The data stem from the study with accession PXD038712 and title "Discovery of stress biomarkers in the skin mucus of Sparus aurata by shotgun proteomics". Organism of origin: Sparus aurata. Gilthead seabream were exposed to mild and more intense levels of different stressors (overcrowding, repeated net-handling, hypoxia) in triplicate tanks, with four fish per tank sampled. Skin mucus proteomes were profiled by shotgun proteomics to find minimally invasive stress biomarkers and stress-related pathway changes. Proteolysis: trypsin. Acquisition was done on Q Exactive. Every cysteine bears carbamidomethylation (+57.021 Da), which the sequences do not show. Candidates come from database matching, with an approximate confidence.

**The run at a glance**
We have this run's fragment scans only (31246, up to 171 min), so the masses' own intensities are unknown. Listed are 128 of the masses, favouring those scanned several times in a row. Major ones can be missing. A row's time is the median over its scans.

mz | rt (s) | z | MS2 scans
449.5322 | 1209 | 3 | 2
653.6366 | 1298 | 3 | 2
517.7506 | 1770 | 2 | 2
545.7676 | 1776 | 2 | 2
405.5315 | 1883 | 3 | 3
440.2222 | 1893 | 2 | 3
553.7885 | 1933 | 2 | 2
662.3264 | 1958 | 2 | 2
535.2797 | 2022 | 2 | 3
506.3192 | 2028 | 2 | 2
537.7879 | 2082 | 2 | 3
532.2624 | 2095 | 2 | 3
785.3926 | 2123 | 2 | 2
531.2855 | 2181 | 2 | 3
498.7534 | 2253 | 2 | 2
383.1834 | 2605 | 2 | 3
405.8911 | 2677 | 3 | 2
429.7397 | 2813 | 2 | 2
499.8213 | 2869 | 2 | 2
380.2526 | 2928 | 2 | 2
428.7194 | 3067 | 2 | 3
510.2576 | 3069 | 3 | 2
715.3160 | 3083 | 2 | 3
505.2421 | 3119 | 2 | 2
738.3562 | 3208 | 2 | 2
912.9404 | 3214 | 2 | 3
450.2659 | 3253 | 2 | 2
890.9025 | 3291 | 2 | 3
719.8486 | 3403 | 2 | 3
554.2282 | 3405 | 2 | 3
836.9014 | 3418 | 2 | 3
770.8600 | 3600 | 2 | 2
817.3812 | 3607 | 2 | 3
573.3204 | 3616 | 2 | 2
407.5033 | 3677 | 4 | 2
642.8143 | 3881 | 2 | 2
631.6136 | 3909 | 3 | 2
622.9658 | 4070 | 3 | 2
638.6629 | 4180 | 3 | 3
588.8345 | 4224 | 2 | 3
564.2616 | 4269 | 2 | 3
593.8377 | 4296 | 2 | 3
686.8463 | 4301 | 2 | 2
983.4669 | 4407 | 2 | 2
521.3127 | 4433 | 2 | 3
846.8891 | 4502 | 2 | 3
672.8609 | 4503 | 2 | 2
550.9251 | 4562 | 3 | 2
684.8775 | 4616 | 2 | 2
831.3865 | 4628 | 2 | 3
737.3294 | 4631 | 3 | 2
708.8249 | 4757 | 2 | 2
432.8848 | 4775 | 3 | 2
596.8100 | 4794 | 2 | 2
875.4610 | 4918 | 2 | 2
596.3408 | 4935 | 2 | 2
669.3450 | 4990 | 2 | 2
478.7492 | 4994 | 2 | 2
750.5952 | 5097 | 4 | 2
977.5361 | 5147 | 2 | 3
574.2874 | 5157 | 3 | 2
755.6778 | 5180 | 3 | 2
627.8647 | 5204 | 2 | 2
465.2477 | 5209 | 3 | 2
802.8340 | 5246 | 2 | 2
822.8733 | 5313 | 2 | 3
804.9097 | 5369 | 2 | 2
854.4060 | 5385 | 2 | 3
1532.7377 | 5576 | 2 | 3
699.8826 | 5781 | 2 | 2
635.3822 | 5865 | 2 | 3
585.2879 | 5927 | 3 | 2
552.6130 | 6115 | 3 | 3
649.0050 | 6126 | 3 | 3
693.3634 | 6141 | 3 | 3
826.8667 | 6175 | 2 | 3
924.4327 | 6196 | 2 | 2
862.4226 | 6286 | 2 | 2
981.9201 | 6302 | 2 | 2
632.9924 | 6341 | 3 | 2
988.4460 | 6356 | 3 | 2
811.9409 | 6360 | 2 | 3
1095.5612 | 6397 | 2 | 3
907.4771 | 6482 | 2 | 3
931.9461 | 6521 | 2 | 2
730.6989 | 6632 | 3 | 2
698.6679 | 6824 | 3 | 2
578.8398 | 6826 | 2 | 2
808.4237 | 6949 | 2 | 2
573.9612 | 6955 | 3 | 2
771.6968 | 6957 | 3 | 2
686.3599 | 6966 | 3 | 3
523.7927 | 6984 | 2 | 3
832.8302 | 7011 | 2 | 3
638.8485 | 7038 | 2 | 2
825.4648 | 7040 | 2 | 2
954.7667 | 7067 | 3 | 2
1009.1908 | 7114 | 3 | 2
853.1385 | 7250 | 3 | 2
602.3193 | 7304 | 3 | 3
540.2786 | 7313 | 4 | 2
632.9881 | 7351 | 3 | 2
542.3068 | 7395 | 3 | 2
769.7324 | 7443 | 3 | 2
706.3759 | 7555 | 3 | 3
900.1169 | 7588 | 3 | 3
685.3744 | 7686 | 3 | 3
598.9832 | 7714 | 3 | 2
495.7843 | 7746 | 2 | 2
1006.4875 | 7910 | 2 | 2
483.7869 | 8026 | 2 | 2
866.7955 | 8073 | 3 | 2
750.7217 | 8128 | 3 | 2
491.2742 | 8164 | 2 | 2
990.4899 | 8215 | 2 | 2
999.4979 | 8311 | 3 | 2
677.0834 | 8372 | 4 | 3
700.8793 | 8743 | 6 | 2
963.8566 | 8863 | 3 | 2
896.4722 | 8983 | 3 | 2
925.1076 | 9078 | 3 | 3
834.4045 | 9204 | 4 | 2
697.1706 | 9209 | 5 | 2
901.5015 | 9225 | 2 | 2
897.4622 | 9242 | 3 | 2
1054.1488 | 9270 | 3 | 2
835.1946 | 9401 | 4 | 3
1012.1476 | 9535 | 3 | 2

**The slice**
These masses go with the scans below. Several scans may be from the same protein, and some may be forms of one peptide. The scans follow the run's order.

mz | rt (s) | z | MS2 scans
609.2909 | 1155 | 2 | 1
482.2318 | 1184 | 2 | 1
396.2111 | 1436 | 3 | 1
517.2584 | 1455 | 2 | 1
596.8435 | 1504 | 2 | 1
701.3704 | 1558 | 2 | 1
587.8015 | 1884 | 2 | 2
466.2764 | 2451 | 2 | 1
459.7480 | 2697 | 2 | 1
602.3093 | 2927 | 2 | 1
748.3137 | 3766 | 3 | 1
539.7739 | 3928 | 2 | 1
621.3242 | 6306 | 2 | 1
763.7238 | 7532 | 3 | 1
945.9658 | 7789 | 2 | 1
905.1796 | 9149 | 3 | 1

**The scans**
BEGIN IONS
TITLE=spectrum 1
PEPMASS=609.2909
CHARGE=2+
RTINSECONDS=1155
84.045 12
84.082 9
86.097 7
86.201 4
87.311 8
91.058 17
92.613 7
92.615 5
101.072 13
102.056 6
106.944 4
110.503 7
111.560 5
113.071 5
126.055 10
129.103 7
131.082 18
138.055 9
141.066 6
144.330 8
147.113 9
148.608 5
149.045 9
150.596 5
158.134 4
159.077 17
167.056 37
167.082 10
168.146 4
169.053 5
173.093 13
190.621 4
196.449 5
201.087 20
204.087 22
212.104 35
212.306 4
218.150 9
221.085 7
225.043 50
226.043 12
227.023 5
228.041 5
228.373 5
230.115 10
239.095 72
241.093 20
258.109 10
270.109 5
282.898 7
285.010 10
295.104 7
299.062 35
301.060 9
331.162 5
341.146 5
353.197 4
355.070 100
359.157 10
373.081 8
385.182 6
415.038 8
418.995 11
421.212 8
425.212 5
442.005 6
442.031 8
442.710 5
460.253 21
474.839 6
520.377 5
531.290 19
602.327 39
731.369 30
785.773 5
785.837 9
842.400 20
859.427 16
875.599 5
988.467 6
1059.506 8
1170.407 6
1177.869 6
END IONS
What each peak is: 147.11: y1; 218.15: y2; 460.25: y4; 531.29: y5; 602.33: y6; 731.37: y7; 859.43: y8; 988.47: y9; 1059.51: y10; 159.08: b2; 230.12: b3; 359.16: b4; 129.10: y1-H2O; 842.40: y8-NH3; 421.21: y8-H2O^2+; 141.07: b2-H2O; 212.10: b3-H2O; 341.15: b4-H2O; 131.08: a2; 331.16: a4; 385.18: int. AANQ; 84.05: E-H2O immonium; 84.08: K-NH3 immonium; 101.07: Q immonium; 102.06: E immonium
Best candidate: ASAEQEAANQAK (prob. 0.99)
From: Plectin b (LOC115567390, A0A671WSJ2)

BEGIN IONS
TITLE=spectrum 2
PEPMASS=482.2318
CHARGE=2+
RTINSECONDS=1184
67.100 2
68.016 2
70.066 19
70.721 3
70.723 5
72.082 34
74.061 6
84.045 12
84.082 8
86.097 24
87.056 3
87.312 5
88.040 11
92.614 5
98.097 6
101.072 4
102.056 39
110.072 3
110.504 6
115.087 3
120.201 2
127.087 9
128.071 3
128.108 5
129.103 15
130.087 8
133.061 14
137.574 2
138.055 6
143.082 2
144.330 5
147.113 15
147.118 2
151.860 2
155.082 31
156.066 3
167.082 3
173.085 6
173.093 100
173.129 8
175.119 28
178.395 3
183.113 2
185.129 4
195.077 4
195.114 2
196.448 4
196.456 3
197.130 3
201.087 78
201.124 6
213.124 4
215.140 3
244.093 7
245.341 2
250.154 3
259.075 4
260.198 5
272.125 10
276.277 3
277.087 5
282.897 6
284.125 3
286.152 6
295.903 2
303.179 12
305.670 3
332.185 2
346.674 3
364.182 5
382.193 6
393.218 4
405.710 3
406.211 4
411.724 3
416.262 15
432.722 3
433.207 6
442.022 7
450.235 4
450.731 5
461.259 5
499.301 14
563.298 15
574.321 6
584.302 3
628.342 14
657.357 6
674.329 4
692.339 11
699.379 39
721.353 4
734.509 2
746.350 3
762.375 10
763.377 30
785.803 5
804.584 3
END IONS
What each peak is: 175.12: y1; 303.18: y2; 416.26: y3; 563.30: y4; 692.34: y5; 346.67: y5^2+; 763.38: y6; 382.19: y6^2+; 201.09: b2; 272.13: b3; 286.15: y2-NH3; 499.30: y4-CH4SO; 628.34: y5-CH4SO; 674.33: y5-H2O; 699.38: y6-CH4SO; 746.35: y6-NH3; 173.09: a2; 450.24: prec-CH4SO^2+; 84.05: E-H2O immonium; 86.10: L/I immonium; 101.07: Q immonium; 102.06: E immonium
Best candidate: AEAEM(+15.99)LQR (prob. 0.99)
From: Plectin b (LOC115567390, A0A671WSJ2)

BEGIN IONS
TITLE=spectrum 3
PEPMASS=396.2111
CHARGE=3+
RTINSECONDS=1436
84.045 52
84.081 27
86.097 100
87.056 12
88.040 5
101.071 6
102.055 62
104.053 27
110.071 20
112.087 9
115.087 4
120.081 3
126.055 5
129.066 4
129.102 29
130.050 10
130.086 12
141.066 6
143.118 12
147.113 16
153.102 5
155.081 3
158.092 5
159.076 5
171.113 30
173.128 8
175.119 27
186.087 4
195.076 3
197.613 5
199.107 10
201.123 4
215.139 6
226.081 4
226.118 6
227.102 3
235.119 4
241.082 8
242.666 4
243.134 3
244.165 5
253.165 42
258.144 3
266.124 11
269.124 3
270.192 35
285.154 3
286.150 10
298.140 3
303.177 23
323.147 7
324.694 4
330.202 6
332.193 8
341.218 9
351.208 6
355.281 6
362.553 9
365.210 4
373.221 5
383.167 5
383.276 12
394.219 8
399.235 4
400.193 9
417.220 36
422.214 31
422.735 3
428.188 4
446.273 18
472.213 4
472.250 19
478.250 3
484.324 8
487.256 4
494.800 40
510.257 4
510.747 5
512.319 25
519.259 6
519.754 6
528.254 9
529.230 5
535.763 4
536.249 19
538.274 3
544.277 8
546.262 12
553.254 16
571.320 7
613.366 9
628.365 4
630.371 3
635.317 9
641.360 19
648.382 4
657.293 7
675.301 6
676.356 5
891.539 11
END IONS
What each peak is: 175.12: y1; 303.18: y2; 417.22: y3; 546.26: y4; 675.30: y5; 270.19: b2; 383.28: b3; 512.32: b4; 641.36: b5; 158.09: y1-NH3; 286.15: y2-NH3; 400.19: y3-NH3; 528.25: y4-H2O; 529.23: y4-NH3; 657.29: y5-H2O; 253.17: b2-NH3; 355.28: a3; 484.32: a4; 613.37: a5; 399.24: int. RIE; 84.05: E-H2O immonium; 86.10: L/I immonium; 87.06: N immonium; 101.07: Q immonium; 102.06: E immonium; 112.09: R-NH3 immonium
Best candidate: LRIEEENQR (prob. 0.99)
From: Plectin b (LOC115567390, A0A671WSJ2)

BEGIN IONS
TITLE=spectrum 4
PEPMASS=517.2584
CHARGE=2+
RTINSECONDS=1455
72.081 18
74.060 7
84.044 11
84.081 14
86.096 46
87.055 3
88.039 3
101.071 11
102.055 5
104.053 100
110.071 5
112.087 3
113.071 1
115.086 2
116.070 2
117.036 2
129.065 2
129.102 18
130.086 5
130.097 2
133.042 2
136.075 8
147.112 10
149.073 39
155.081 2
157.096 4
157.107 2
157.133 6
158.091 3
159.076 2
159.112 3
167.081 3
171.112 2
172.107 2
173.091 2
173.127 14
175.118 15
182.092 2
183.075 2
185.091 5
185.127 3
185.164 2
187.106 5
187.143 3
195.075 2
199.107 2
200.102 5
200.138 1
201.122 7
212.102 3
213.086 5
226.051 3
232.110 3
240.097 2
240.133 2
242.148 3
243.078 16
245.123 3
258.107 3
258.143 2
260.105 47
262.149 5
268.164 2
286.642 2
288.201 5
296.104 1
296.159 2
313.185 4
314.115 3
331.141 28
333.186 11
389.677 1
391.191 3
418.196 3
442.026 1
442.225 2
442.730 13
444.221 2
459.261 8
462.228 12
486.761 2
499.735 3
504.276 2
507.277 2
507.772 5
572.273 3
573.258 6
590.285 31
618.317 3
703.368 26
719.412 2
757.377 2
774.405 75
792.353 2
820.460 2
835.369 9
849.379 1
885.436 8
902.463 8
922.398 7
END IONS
What each peak is: 175.12: y1; 262.15: y2; 333.19: y3; 462.23: y4; 590.29: y5; 703.37: y6; 774.41: y7; 902.46: y8; 260.11: b2; 331.14: b3; 444.22: b4; 157.11: y1-H2O; 158.09: y1-NH3; 245.12: y2-NH3; 572.27: y5-H2O; 573.26: y5-NH3; 286.64: y5-H2O^2+; 757.38: y7-NH3; 885.44: y8-NH3; 442.73: y8-H2O^2+; 243.08: b2-NH3; 314.12: b3-NH3; 232.11: a2; 157.13: int. AI-CO; 159.08: int. AS; 172.11: int. QA-CO; 185.13: int. AI; 200.10: int. QA; 240.10: int. QE-H2O; 242.15: int. IQ; 258.11: int. QE; 313.19: int. QAI; 442.23: int. AIQE; 84.04: E-H2O immonium; 86.10: L/I immonium; 101.07: Q immonium; 102.06: E immonium; 104.05: M immonium; 112.09: R-NH3 immonium
Best candidate: MQAIQEASR (prob. 0.99)
From: Plectin b (LOC115567390, A0A671WSJ2)

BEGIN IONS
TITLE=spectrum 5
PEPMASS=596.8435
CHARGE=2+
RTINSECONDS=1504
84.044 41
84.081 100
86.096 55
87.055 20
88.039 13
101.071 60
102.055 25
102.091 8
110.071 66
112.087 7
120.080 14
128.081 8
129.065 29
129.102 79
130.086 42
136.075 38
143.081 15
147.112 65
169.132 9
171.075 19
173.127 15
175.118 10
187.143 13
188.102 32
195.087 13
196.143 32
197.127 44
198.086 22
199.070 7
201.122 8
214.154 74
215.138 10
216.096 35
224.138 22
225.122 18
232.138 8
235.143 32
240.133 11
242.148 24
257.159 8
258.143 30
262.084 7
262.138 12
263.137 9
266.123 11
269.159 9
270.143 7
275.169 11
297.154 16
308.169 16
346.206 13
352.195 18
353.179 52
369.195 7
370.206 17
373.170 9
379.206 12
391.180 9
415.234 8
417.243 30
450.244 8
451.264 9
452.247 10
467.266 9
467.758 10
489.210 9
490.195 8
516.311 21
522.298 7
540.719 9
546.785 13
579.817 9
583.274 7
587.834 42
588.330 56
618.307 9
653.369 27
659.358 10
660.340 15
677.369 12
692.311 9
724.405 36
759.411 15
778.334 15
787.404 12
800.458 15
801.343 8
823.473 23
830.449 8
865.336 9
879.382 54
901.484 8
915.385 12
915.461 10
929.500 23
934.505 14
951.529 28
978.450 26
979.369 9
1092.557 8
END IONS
What each peak is: 147.11: y1; 275.17: y2; 346.21: y3; 417.24: y4; 516.31: y5; 653.37: y6; 724.41: y7; 823.47: y8; 951.53: y9; 242.15: b2; 370.21: b3; 677.37: b6; 129.10: y1-H2O; 130.09: y1-NH3; 257.16: y2-H2O; 258.14: y2-NH3; 934.51: y9-NH3; 467.76: y9-NH3^2+; 224.14: b2-H2O; 225.12: b2-NH3; 352.20: b3-H2O; 353.18: b3-NH3; 451.26: b4-H2O; 452.25: b4-NH3; 522.30: b5-H2O; 659.36: b6-H2O; 660.34: b6-NH3; 759.41: b7-NH3; 830.45: b8-NH3; 415.23: b8-H2O^2+; 901.48: b9-NH3; 101.07: a1; 214.15: a2; 587.83: prec-H2O^2+; 588.33: prec-NH3^2+; 143.08: int. AA; 308.17: int. VAH; 379.21: int. AHVA; 84.04: Q-NH3 immonium; 84.08: K-NH3 immonium; 86.10: L/I immonium; 110.07: H immonium
Best candidate: QIQVAHVAAQK (prob. 0.99)
From: Plectin b (LOC115567390, A0A671WSJ2)

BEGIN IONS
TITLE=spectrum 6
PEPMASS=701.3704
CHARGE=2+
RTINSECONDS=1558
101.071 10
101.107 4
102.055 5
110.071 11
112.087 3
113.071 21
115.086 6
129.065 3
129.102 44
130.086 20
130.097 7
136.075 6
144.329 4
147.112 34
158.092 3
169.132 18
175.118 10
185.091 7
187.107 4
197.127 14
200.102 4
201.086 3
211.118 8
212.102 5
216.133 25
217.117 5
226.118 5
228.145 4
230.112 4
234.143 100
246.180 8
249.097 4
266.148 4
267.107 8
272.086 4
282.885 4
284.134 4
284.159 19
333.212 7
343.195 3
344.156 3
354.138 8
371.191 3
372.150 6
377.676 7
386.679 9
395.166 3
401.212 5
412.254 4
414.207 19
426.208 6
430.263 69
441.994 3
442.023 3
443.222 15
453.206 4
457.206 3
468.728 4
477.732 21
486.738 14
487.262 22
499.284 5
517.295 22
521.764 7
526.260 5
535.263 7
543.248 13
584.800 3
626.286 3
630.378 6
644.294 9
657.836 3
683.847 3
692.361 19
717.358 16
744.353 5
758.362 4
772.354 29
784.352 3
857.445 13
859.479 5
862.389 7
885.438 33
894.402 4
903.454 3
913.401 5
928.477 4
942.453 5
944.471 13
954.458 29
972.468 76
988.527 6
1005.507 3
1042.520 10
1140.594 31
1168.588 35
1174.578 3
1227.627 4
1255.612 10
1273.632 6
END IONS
What each peak is: 147.11: y1; 234.14: y2; 333.21: y3; 430.26: y4; 517.30: y5; 630.38: y6; 859.48: y8; 988.53: y9; 1174.58: y11; 228.15: b2; 414.21: b4; 543.25: b5; 644.29: b6; 772.35: b7; 386.68: b7^2+; 885.44: b8; 443.22: b8^2+; 972.47: b9; 486.74: b9^2+; 535.26: b10^2+; 1168.59: b11; 584.80: b11^2+; 1255.61: b12; 129.10: y1-H2O; 130.09: y1-NH3; 216.13: y2-H2O; 217.12: y2-NH3; 412.25: y4-H2O; 499.28: y5-H2O; 211.12: b2-NH3; 626.29: b6-H2O; 377.68: b7-H2O^2+; 954.46: b9-H2O; 477.73: b9-H2O^2+; 526.26: b10-H2O^2+; 857.45: a8; 944.47: a9; 1140.59: a11; 1227.63: a12; 692.36: prec-H2O^2+; 169.13: int. PV-CO; 185.09: int. SP; 187.11: int. VS; 197.13: int. PV; 212.10: int. TQ-H2O; 230.11: int. TQ; 266.15: int. SPV-H2O; 284.16: int. SPV; 343.20: int. TQL; 371.19: int. SPVS; 101.07: Q immonium; 101.11: K immonium; 102.06: E immonium; 112.09: R-NH3 immonium
Best candidate: ARADETQLSPVSK (prob. 0.99)
From: Plectin b (LOC115567390, A0A671WSJ2)

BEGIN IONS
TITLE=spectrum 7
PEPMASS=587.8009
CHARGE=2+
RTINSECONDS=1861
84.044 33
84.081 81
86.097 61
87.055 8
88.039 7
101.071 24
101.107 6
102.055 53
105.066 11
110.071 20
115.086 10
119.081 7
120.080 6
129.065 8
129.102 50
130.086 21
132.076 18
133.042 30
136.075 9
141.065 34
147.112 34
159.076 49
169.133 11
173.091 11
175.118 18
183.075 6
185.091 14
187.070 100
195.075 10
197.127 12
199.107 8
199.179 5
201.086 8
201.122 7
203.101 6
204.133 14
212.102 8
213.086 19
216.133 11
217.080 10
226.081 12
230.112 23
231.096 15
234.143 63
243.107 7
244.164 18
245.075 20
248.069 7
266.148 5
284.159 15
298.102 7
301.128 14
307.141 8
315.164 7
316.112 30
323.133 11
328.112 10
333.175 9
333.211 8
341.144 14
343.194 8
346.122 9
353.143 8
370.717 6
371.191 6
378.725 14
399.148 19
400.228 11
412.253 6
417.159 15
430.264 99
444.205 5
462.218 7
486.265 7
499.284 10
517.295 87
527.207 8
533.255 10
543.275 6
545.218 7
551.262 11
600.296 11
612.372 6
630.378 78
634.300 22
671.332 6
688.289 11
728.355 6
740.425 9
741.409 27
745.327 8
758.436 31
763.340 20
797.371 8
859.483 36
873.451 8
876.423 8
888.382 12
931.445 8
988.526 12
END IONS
Relative to scan 6, the neutral mass is about 227.14 Da lighter. The peaks in common include scan 6's y1, y2, y3, y4, y5, y6, y8 and y9. Shifted by that mass: scan 6's b4 to 187.07 (b2 here), b5 to 316.11 (b3 here), b6 to 417.16 (b4 here), b7 to 545.22 (b5 here), b9 to 745.33 (b7 here).
What each peak is: 147.11: y1; 234.14: y2; 333.21: y3; 430.26: y4; 517.30: y5; 630.38: y6; 758.44: y7; 859.48: y8; 988.53: y9; 187.07: b2; 316.11: b3; 417.16: b4; 545.22: b5; 745.33: b7; 129.10: y1-H2O; 130.09: y1-NH3; 216.13: y2-H2O; 412.25: y4-H2O; 499.28: y5-H2O; 612.37: y6-H2O; 740.43: y7-H2O; 741.41: y7-NH3; 370.72: y7-H2O^2+; 543.28: y10-H2O^2+; 298.10: b3-H2O; 399.15: b4-H2O; 527.21: b5-H2O; 159.08: a2; 169.13: int. PV-CO; 185.09: int. SP; 197.13: int. PV; 201.12: int. LS; 203.10: int. ET-CO; 212.10: int. TQ-H2O; 213.09: int. ET-H2O; 217.08: int. DE-CO; 230.11: int. TQ; 231.10: int. ET; 245.08: int. DE; 266.15: int. SPV-H2O; 284.16: int. SPV; 328.11: int. DET-H2O; 343.19: int. TQL; 346.12: int. DET; 371.19: int. SPVS; 84.04: E-H2O immonium; 84.08: K-NH3 immonium; 86.10: L/I immonium; 88.04: D immonium; 101.07: Q immonium; 101.11: K immonium; 102.06: E immonium
Best candidate: ADETQLSPVSK (prob. 0.99)
From: Plectin b (LOC115567390, A0A671WSJ2)

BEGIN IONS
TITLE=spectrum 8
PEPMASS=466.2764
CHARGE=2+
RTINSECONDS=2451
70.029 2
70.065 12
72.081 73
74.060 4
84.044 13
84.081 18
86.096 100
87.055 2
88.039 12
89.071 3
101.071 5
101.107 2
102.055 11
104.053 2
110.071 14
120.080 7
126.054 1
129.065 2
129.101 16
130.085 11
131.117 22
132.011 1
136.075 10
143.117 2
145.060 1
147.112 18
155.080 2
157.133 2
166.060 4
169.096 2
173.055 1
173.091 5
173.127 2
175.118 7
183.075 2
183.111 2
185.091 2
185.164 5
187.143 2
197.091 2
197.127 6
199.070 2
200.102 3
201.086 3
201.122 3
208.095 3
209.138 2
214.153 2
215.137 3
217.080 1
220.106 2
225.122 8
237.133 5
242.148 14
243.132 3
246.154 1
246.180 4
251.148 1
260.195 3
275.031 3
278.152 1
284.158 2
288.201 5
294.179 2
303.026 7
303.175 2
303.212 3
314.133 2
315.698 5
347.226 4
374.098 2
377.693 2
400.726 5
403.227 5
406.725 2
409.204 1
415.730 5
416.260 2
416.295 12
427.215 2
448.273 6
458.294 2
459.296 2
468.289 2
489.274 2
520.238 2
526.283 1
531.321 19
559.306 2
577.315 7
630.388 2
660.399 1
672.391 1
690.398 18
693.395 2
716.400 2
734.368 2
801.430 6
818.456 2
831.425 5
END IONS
What each peak is: 147.11: y1; 246.18: y2; 347.23: y3; 448.27: y4; 577.32: y5; 690.40: y6; 818.46: y7; 242.15: b2; 129.10: y1-H2O; 130.09: y1-NH3; 559.31: y5-H2O; 672.39: y6-H2O; 801.43: y7-NH3; 400.73: y7-H2O^2+; 225.12: b2-NH3; 214.15: a2; 173.13: int. TV-CO; 183.11: int. TV-H2O; 201.12: int. TV; 215.14: int. LE-CO; 243.13: int. LE; 72.08: V immonium; 74.06: T immonium; 84.04: E-H2O immonium; 84.08: K-NH3 immonium; 86.10: L/I immonium; 101.07: Q immonium; 101.11: K immonium; 102.06: E immonium
Best candidate: LQLETTVK (prob. 0.99)
From: Plectin b (LOC115567390, A0A671WSJ2)

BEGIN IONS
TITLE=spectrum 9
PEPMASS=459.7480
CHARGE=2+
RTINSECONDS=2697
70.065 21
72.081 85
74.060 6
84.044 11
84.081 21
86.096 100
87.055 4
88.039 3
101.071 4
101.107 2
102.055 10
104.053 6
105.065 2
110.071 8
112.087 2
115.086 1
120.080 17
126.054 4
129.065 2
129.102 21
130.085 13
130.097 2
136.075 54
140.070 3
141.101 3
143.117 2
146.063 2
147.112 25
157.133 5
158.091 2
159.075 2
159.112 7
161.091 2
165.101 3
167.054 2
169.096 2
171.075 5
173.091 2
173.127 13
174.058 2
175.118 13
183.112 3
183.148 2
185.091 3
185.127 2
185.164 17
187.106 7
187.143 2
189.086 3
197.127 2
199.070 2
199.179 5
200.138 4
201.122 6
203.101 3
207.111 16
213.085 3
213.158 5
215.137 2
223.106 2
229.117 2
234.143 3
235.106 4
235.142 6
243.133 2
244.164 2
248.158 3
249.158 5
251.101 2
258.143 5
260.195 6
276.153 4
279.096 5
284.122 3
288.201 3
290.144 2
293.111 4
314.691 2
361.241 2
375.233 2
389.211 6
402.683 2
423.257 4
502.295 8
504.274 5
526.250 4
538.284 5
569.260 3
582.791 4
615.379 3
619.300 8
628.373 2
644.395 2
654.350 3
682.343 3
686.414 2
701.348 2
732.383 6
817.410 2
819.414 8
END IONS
What each peak is: 175.12: y1; 288.20: y2; 375.23: y3; 504.27: y4; 619.30: y5; 732.38: y6; 819.41: y7; 187.11: b2; 158.09: y1-NH3; 169.10: b2-H2O; 526.25: b5-H2O; 159.11: a2; 72.08: V immonium; 84.04: E-H2O immonium; 86.10: L/I immonium; 88.04: D immonium; 102.06: E immonium; 112.09: R-NH3 immonium
Best candidate: VSLDESIR (prob. 0.99)
From: Plectin b (LOC115567390, A0A671WSJ2)

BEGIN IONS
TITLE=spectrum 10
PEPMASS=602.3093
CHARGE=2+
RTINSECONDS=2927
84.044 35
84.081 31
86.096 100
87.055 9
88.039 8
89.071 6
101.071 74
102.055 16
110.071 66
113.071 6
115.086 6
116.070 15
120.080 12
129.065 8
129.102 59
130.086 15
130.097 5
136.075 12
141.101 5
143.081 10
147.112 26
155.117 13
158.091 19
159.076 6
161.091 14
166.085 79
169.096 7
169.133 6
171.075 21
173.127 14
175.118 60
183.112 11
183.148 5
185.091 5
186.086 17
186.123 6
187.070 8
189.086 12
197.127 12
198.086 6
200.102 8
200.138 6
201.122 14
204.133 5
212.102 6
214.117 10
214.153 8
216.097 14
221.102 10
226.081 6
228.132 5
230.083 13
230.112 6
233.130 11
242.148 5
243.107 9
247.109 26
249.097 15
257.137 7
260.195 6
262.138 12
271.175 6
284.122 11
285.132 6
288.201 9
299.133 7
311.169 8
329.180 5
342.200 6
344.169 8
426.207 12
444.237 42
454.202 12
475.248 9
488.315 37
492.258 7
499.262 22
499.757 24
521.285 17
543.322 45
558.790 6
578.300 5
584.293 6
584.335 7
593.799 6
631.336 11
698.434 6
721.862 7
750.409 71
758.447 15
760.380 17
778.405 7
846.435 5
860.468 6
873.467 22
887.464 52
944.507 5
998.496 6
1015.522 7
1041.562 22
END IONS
What each peak is: 175.12: y1; 288.20: y2; 488.32: y4; 750.41: y6; 887.46: y7; 444.24: y7^2+; 1015.52: y8; 558.79: y9^2+; 189.09: b2; 454.20: b4; 158.09: y1-NH3; 271.18: y2-NH3; 998.50: y8-NH3; 499.26: y8-H2O^2+; 499.76: y8-NH3^2+; 171.08: b2-H2O; 299.13: b3-H2O; 161.09: a2; 426.21: a4; 84.04: Q-NH3 immonium; 86.10: L/I immonium; 88.04: D immonium; 101.07: Q immonium; 110.07: H immonium; 120.08: F immonium
Best candidate: STQHFDSLIR (prob. 0.99)
From: Plectin b (LOC115567390, A0A671WSJ2)
Likely also present: LSQLEGVNVDK (2+, m/z 601.33): 147.11: y1; 201.12: b2; 262.14: y2; 329.18: b3; 475.25: y4; 631.34: y6; 760.38: y7; 873.47: y8

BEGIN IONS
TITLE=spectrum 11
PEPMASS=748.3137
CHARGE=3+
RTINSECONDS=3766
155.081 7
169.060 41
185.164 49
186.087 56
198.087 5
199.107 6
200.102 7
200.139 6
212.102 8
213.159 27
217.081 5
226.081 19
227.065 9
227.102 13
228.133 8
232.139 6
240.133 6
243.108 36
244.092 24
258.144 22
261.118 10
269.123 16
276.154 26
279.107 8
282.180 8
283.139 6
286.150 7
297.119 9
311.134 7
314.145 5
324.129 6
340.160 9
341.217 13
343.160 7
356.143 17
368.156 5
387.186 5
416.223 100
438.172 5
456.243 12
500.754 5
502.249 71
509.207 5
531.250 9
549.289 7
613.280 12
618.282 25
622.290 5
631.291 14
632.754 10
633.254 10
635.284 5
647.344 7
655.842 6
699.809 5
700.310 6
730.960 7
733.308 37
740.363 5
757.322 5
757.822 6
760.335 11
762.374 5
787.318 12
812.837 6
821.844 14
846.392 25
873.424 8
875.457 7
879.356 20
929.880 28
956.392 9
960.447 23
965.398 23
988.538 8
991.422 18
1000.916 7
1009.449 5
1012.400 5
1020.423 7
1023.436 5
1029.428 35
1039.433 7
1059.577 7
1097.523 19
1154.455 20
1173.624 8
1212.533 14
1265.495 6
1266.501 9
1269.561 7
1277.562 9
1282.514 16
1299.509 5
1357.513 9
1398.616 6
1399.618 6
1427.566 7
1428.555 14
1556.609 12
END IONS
What each peak is: 276.15: y2; 502.25: y4; 631.29: y5; 760.34: y6; 873.42: y7; 960.45: y8; 1212.53: y10; 1398.62: y11; 699.81: y11^2+; 757.32: y12^2+; 821.84: y13^2+; 879.36: y14^2+; 929.88: y15^2+; 965.40: y16^2+; 1000.92: y17^2+; 1029.43: y18^2+; 186.09: b2; 243.11: b3; 314.15: b4; 258.14: y2-H2O; 387.19: y3-H2O; 613.28: y5-H2O; 812.84: y13-H2O^2+; 956.39: y16-H2O^2+; 1020.42: y18-H2O^2+; 169.06: b2-NH3; 226.08: b3-NH3; 297.12: b4-NH3; 368.16: b5-NH3; 286.15: a4; 199.11: int. EP-CO; 200.10: int. GAA; 217.08: int. TD; 227.10: int. EP; 356.14: int. EEP; 700.31: y11^2+ 13C; 757.82: y12^2+ 13C; 1399.62: y11 13C
Best candidate: GQGAATDEDWDHSLEEPEEK (prob. 0.99)
From: Plectin b (LOC115567390, A0A671WSJ2)

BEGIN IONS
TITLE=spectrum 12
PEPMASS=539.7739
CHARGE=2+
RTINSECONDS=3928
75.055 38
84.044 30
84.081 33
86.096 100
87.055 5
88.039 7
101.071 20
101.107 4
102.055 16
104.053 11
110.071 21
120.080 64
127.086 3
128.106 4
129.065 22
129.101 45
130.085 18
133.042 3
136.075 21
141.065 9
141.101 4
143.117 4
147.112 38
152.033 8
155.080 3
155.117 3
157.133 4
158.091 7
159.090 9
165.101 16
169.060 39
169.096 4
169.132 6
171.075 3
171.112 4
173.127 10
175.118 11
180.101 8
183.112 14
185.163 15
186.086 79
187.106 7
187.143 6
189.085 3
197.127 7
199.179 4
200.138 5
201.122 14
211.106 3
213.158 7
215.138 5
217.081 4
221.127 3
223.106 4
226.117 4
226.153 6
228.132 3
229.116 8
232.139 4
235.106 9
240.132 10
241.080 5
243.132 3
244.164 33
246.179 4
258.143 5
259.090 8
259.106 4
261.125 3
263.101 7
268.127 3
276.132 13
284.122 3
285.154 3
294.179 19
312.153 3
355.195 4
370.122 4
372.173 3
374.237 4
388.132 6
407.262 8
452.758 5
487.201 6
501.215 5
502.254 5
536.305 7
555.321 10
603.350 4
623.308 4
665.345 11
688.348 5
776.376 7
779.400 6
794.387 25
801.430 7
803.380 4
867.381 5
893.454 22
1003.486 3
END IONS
What each peak is: 147.11: y1; 294.18: y2; 407.26: y3; 536.31: y4; 665.35: y5; 794.39: y6; 893.45: y7; 186.09: b2; 285.15: b3; 129.10: y1-H2O; 130.09: y1-NH3; 776.38: y6-H2O; 502.25: y8-H2O^2+; 169.06: b2-NH3; 268.13: b3-NH3; 158.09: a2; 370.12: int. EEE-H2O; 372.17: int. EEL; 388.13: int. EEE; 487.20: int. VEEE; 501.22: int. EEEL; 84.04: E-H2O immonium; 84.08: K-NH3 immonium; 86.10: L/I immonium; 101.07: Q immonium; 101.11: K immonium; 102.06: E immonium; 120.08: F immonium
Best candidate: GQVEEELFK (prob. 0.99)
From: Plectin b (LOC115567390, A0A671WSJ2)

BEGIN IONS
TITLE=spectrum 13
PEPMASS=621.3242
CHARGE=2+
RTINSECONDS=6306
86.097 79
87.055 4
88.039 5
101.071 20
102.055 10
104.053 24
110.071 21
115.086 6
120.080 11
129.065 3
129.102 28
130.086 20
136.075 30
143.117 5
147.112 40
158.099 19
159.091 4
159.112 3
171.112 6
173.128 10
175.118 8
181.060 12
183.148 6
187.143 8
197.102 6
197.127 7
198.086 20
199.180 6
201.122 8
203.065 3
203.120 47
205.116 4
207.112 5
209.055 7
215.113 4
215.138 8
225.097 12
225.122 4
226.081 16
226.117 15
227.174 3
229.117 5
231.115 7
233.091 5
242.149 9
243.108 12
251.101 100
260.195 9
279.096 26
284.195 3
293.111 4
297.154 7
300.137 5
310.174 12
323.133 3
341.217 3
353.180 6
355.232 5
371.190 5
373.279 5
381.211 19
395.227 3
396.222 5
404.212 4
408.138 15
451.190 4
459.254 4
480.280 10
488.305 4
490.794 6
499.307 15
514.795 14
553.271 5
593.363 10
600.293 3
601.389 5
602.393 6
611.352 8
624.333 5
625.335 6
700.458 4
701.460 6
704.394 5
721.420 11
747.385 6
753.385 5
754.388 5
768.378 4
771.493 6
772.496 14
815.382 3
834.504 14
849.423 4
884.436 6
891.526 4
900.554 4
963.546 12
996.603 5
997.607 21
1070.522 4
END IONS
What each peak is: 147.11: y1; 310.17: y2; 381.21: y3; 480.28: y4; 593.36: y5; 721.42: y6; 834.50: y7; 963.55: y8; 279.10: b2; 408.14: b3; 129.10: y1-H2O; 130.09: y1-NH3; 704.39: y6-NH3; 88.04: a1; 251.10: a2; 284.20: int. LVA; 341.22: int. QLV; 353.18: int. ELQ-H2O; 355.23: int. LQL; 371.19: int. ELQ; 86.10: L/I immonium; 101.07: Q immonium; 102.06: E immonium; 136.08: Y immonium
Best candidate: DYELQLVAYK (prob. 0.99)
From: Plectin b (LOC115567390, A0A671WSJ2)
Likely also present: QNPQAVLDILK (2+, m/z 619.86): 243.11: b2; 260.20: y2; 373.28: y3; 488.31: y4; 601.39: y5; 700.46: y6; 771.49: y7; 996.60: y9

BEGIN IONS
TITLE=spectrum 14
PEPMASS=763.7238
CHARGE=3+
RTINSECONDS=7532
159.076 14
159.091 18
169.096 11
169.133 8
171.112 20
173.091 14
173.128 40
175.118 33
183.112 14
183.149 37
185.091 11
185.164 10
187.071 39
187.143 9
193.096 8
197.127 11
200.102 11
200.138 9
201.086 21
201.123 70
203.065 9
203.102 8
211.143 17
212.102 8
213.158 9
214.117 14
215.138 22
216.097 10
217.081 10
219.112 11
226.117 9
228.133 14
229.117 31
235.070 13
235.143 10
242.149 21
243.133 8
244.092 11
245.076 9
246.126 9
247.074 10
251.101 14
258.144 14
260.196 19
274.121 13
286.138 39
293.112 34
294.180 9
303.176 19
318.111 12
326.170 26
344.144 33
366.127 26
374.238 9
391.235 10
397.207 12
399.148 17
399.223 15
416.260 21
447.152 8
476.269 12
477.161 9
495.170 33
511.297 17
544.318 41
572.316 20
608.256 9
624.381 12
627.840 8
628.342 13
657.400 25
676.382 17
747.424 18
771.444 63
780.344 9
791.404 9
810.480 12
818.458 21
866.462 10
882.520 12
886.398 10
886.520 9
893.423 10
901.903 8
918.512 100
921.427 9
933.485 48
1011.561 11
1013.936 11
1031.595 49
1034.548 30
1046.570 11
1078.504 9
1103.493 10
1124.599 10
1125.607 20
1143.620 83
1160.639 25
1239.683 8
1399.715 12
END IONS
What each peak is: 260.20: y2; 476.27: y4; 676.38: y6; 747.42: y7; 818.46: y8; 933.49: y9; 1046.57: y10; 1143.62: y11; 572.32: y11^2+; 187.07: b2; 286.14: b3; 399.22: b4; 1125.61: y11-H2O; 159.08: a2; 258.14: a3; 326.17: int. PLD; 397.21: int. PLDA
Best candidate: GEVLCSVTTAQPLDAASLSELK (prob. 0.99)
From: ATP synthase peripheral stalk subunit OSCP, mitochondrial (ATP5O, A0A0F6MX75)
Likely also present: VEDMAELTCLNEASVLHNLK (3+, m/z 762.71): 229.12: b2; 344.14: b3; 374.24: y3; 511.30: y4; 624.38: y5; 810.48: y7; 1124.60: y10

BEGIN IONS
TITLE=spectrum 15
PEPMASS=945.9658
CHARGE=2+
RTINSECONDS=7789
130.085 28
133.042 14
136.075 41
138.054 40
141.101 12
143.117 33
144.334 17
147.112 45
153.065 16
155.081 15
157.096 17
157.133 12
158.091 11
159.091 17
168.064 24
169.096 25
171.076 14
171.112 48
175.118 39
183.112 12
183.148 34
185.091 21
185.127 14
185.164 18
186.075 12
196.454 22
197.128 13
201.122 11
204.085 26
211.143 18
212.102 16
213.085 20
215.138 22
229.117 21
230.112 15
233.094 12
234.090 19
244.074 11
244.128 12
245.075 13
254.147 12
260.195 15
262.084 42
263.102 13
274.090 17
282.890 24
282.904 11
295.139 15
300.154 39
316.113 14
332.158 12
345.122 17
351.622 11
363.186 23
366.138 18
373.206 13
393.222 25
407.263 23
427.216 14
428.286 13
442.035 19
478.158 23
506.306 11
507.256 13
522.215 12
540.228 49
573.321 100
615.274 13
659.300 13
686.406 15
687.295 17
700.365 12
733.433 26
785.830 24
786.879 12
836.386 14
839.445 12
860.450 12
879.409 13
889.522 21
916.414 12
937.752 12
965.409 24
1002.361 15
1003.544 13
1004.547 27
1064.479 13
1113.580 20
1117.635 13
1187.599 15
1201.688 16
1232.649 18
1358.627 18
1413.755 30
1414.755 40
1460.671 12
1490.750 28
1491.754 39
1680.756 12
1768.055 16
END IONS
What each peak is: 147.11: y1; 363.19: y3; 573.32: y5; 686.41: y6; 1201.69: y11; 1413.76: y13; 262.08: b2; 478.16: b4; 130.09: y1-NH3; 244.13: y2-H2O; 244.07: b2-H2O; 345.12: b3-H2O; 133.04: a1; 234.09: a2; 1414.76: y13 13C
Best candidate: CTTDPDTGMLLLPITDK (prob. 0.90)
From: Plectin b (LOC115567390, A0A671WSJ2)

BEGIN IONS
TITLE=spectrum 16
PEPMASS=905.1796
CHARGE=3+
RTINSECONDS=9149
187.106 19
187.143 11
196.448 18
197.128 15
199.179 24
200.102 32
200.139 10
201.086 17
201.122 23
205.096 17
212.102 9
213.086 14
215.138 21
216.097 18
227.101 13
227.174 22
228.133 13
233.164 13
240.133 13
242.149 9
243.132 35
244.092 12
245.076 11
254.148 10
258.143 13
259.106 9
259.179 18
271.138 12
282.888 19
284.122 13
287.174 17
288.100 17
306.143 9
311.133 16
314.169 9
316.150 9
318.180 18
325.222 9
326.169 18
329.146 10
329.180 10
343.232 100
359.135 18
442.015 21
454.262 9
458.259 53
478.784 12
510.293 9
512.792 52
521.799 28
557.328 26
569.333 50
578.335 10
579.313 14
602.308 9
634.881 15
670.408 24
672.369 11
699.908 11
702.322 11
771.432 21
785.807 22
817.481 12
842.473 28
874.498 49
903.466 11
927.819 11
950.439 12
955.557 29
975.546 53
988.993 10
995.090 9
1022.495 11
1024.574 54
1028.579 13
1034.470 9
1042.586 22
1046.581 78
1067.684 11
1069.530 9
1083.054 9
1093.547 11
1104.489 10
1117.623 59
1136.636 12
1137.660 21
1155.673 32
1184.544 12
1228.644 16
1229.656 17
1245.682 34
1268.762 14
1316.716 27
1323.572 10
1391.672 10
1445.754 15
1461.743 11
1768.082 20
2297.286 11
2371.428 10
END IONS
What each peak is: 343.23: y3; 458.26: y4; 557.33: y5; 670.41: y6; 817.48: y7; 874.50: y8; 975.55: y9; 1046.58: y10; 1117.62: y11; 1245.68: y12; 1316.72: y13; 1445.75: y14; 205.10: b2; 318.18: b3; 672.37: b6; 771.43: b7; 842.47: b8; 955.56: b9; 1042.59: b10; 521.80: b10^2+; 1155.67: b11; 578.34: b11^2+; 1268.76: b12; 634.88: b12^2+; 325.22: y3-H2O; 1028.58: y10-H2O; 1228.64: y12-NH3; 1024.57: b10-H2O; 512.79: b10-H2O^2+; 1137.66: b11-H2O; 569.33: b11-H2O^2+; 197.13: int. PV; 199.18: int. LL-CO; 200.10: int. AQ; 201.09: int. EA; 201.12: int. LS; 213.09: int. DP; 215.14: int. LE-CO; 227.10: int. PE; 227.17: int. LL; 243.13: int. LE; 271.14: int. AQA; 306.14: int. TGF; 311.13: int. EAQ-H2O; 314.17: int. LEA; 326.17: int. PEV; 329.15: int. EAQ; 454.26: int. KPEV; 510.29: int. PEVAL; 1229.66: y12-NH3 13C
Best candidate: GFIKPEVALSLLEAQAATGFIVDPVK (prob. 0.99)
From: Plectin b (LOC115567390, A0A671WSJ2)

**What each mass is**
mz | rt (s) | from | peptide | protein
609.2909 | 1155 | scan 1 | ASAEQEAANQAK | Plectin b (A0A671WSJ2)
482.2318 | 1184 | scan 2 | AEAEM(+15.99)LQR | Plectin b (A0A671WSJ2)
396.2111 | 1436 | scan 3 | LRIEEENQR | Plectin b (A0A671WSJ2)
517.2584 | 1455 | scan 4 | MQAIQEASR | Plectin b (A0A671WSJ2)
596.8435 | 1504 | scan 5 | QIQVAHVAAQK | Plectin b (A0A671WSJ2)
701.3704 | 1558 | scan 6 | ARADETQLSPVSK | Plectin b (A0A671WSJ2)
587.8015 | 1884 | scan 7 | ADETQLSPVSK | Plectin b (A0A671WSJ2)
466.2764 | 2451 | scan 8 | LQLETTVK | Plectin b (A0A671WSJ2)
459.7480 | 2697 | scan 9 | VSLDESIR | Plectin b (A0A671WSJ2)
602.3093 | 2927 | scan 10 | STQHFDSLIR | Plectin b (A0A671WSJ2)
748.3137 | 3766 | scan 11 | GQGAATDEDWDHSLEEPEEK | Plectin b (A0A671WSJ2)
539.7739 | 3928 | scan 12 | GQVEEELFK | Plectin b (A0A671WSJ2)
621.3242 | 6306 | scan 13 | DYELQLVAYK | Plectin b (A0A671WSJ2)
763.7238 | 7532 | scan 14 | GEVLCSVTTAQPLDAASLSELK | ATP5O
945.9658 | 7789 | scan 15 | CTTDPDTGMLLLPITDK | Plectin b (A0A671WSJ2)
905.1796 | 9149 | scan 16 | GFIKPEVALSLLEAQAATGFIVDPVK | Plectin b (A0A671WSJ2)

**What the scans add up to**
- Scans 1, 2, 3, 4, 5, 6, 7, 8, 9, 10, 11, 12, 13, 15 and 16: 15 peptides of Plectin b (LOC115567390, A0A671WSJ2). These scans cover residues 64-83, 610-622, 994-1003, 1335-1344, 1513-1520, 1616-1626, 2164-2175, 2269-2277, 2290-2298, 2361-2369, 2372-2379, 2916-2932, 3755-3780 and 4448-4455 of its 4581 residues.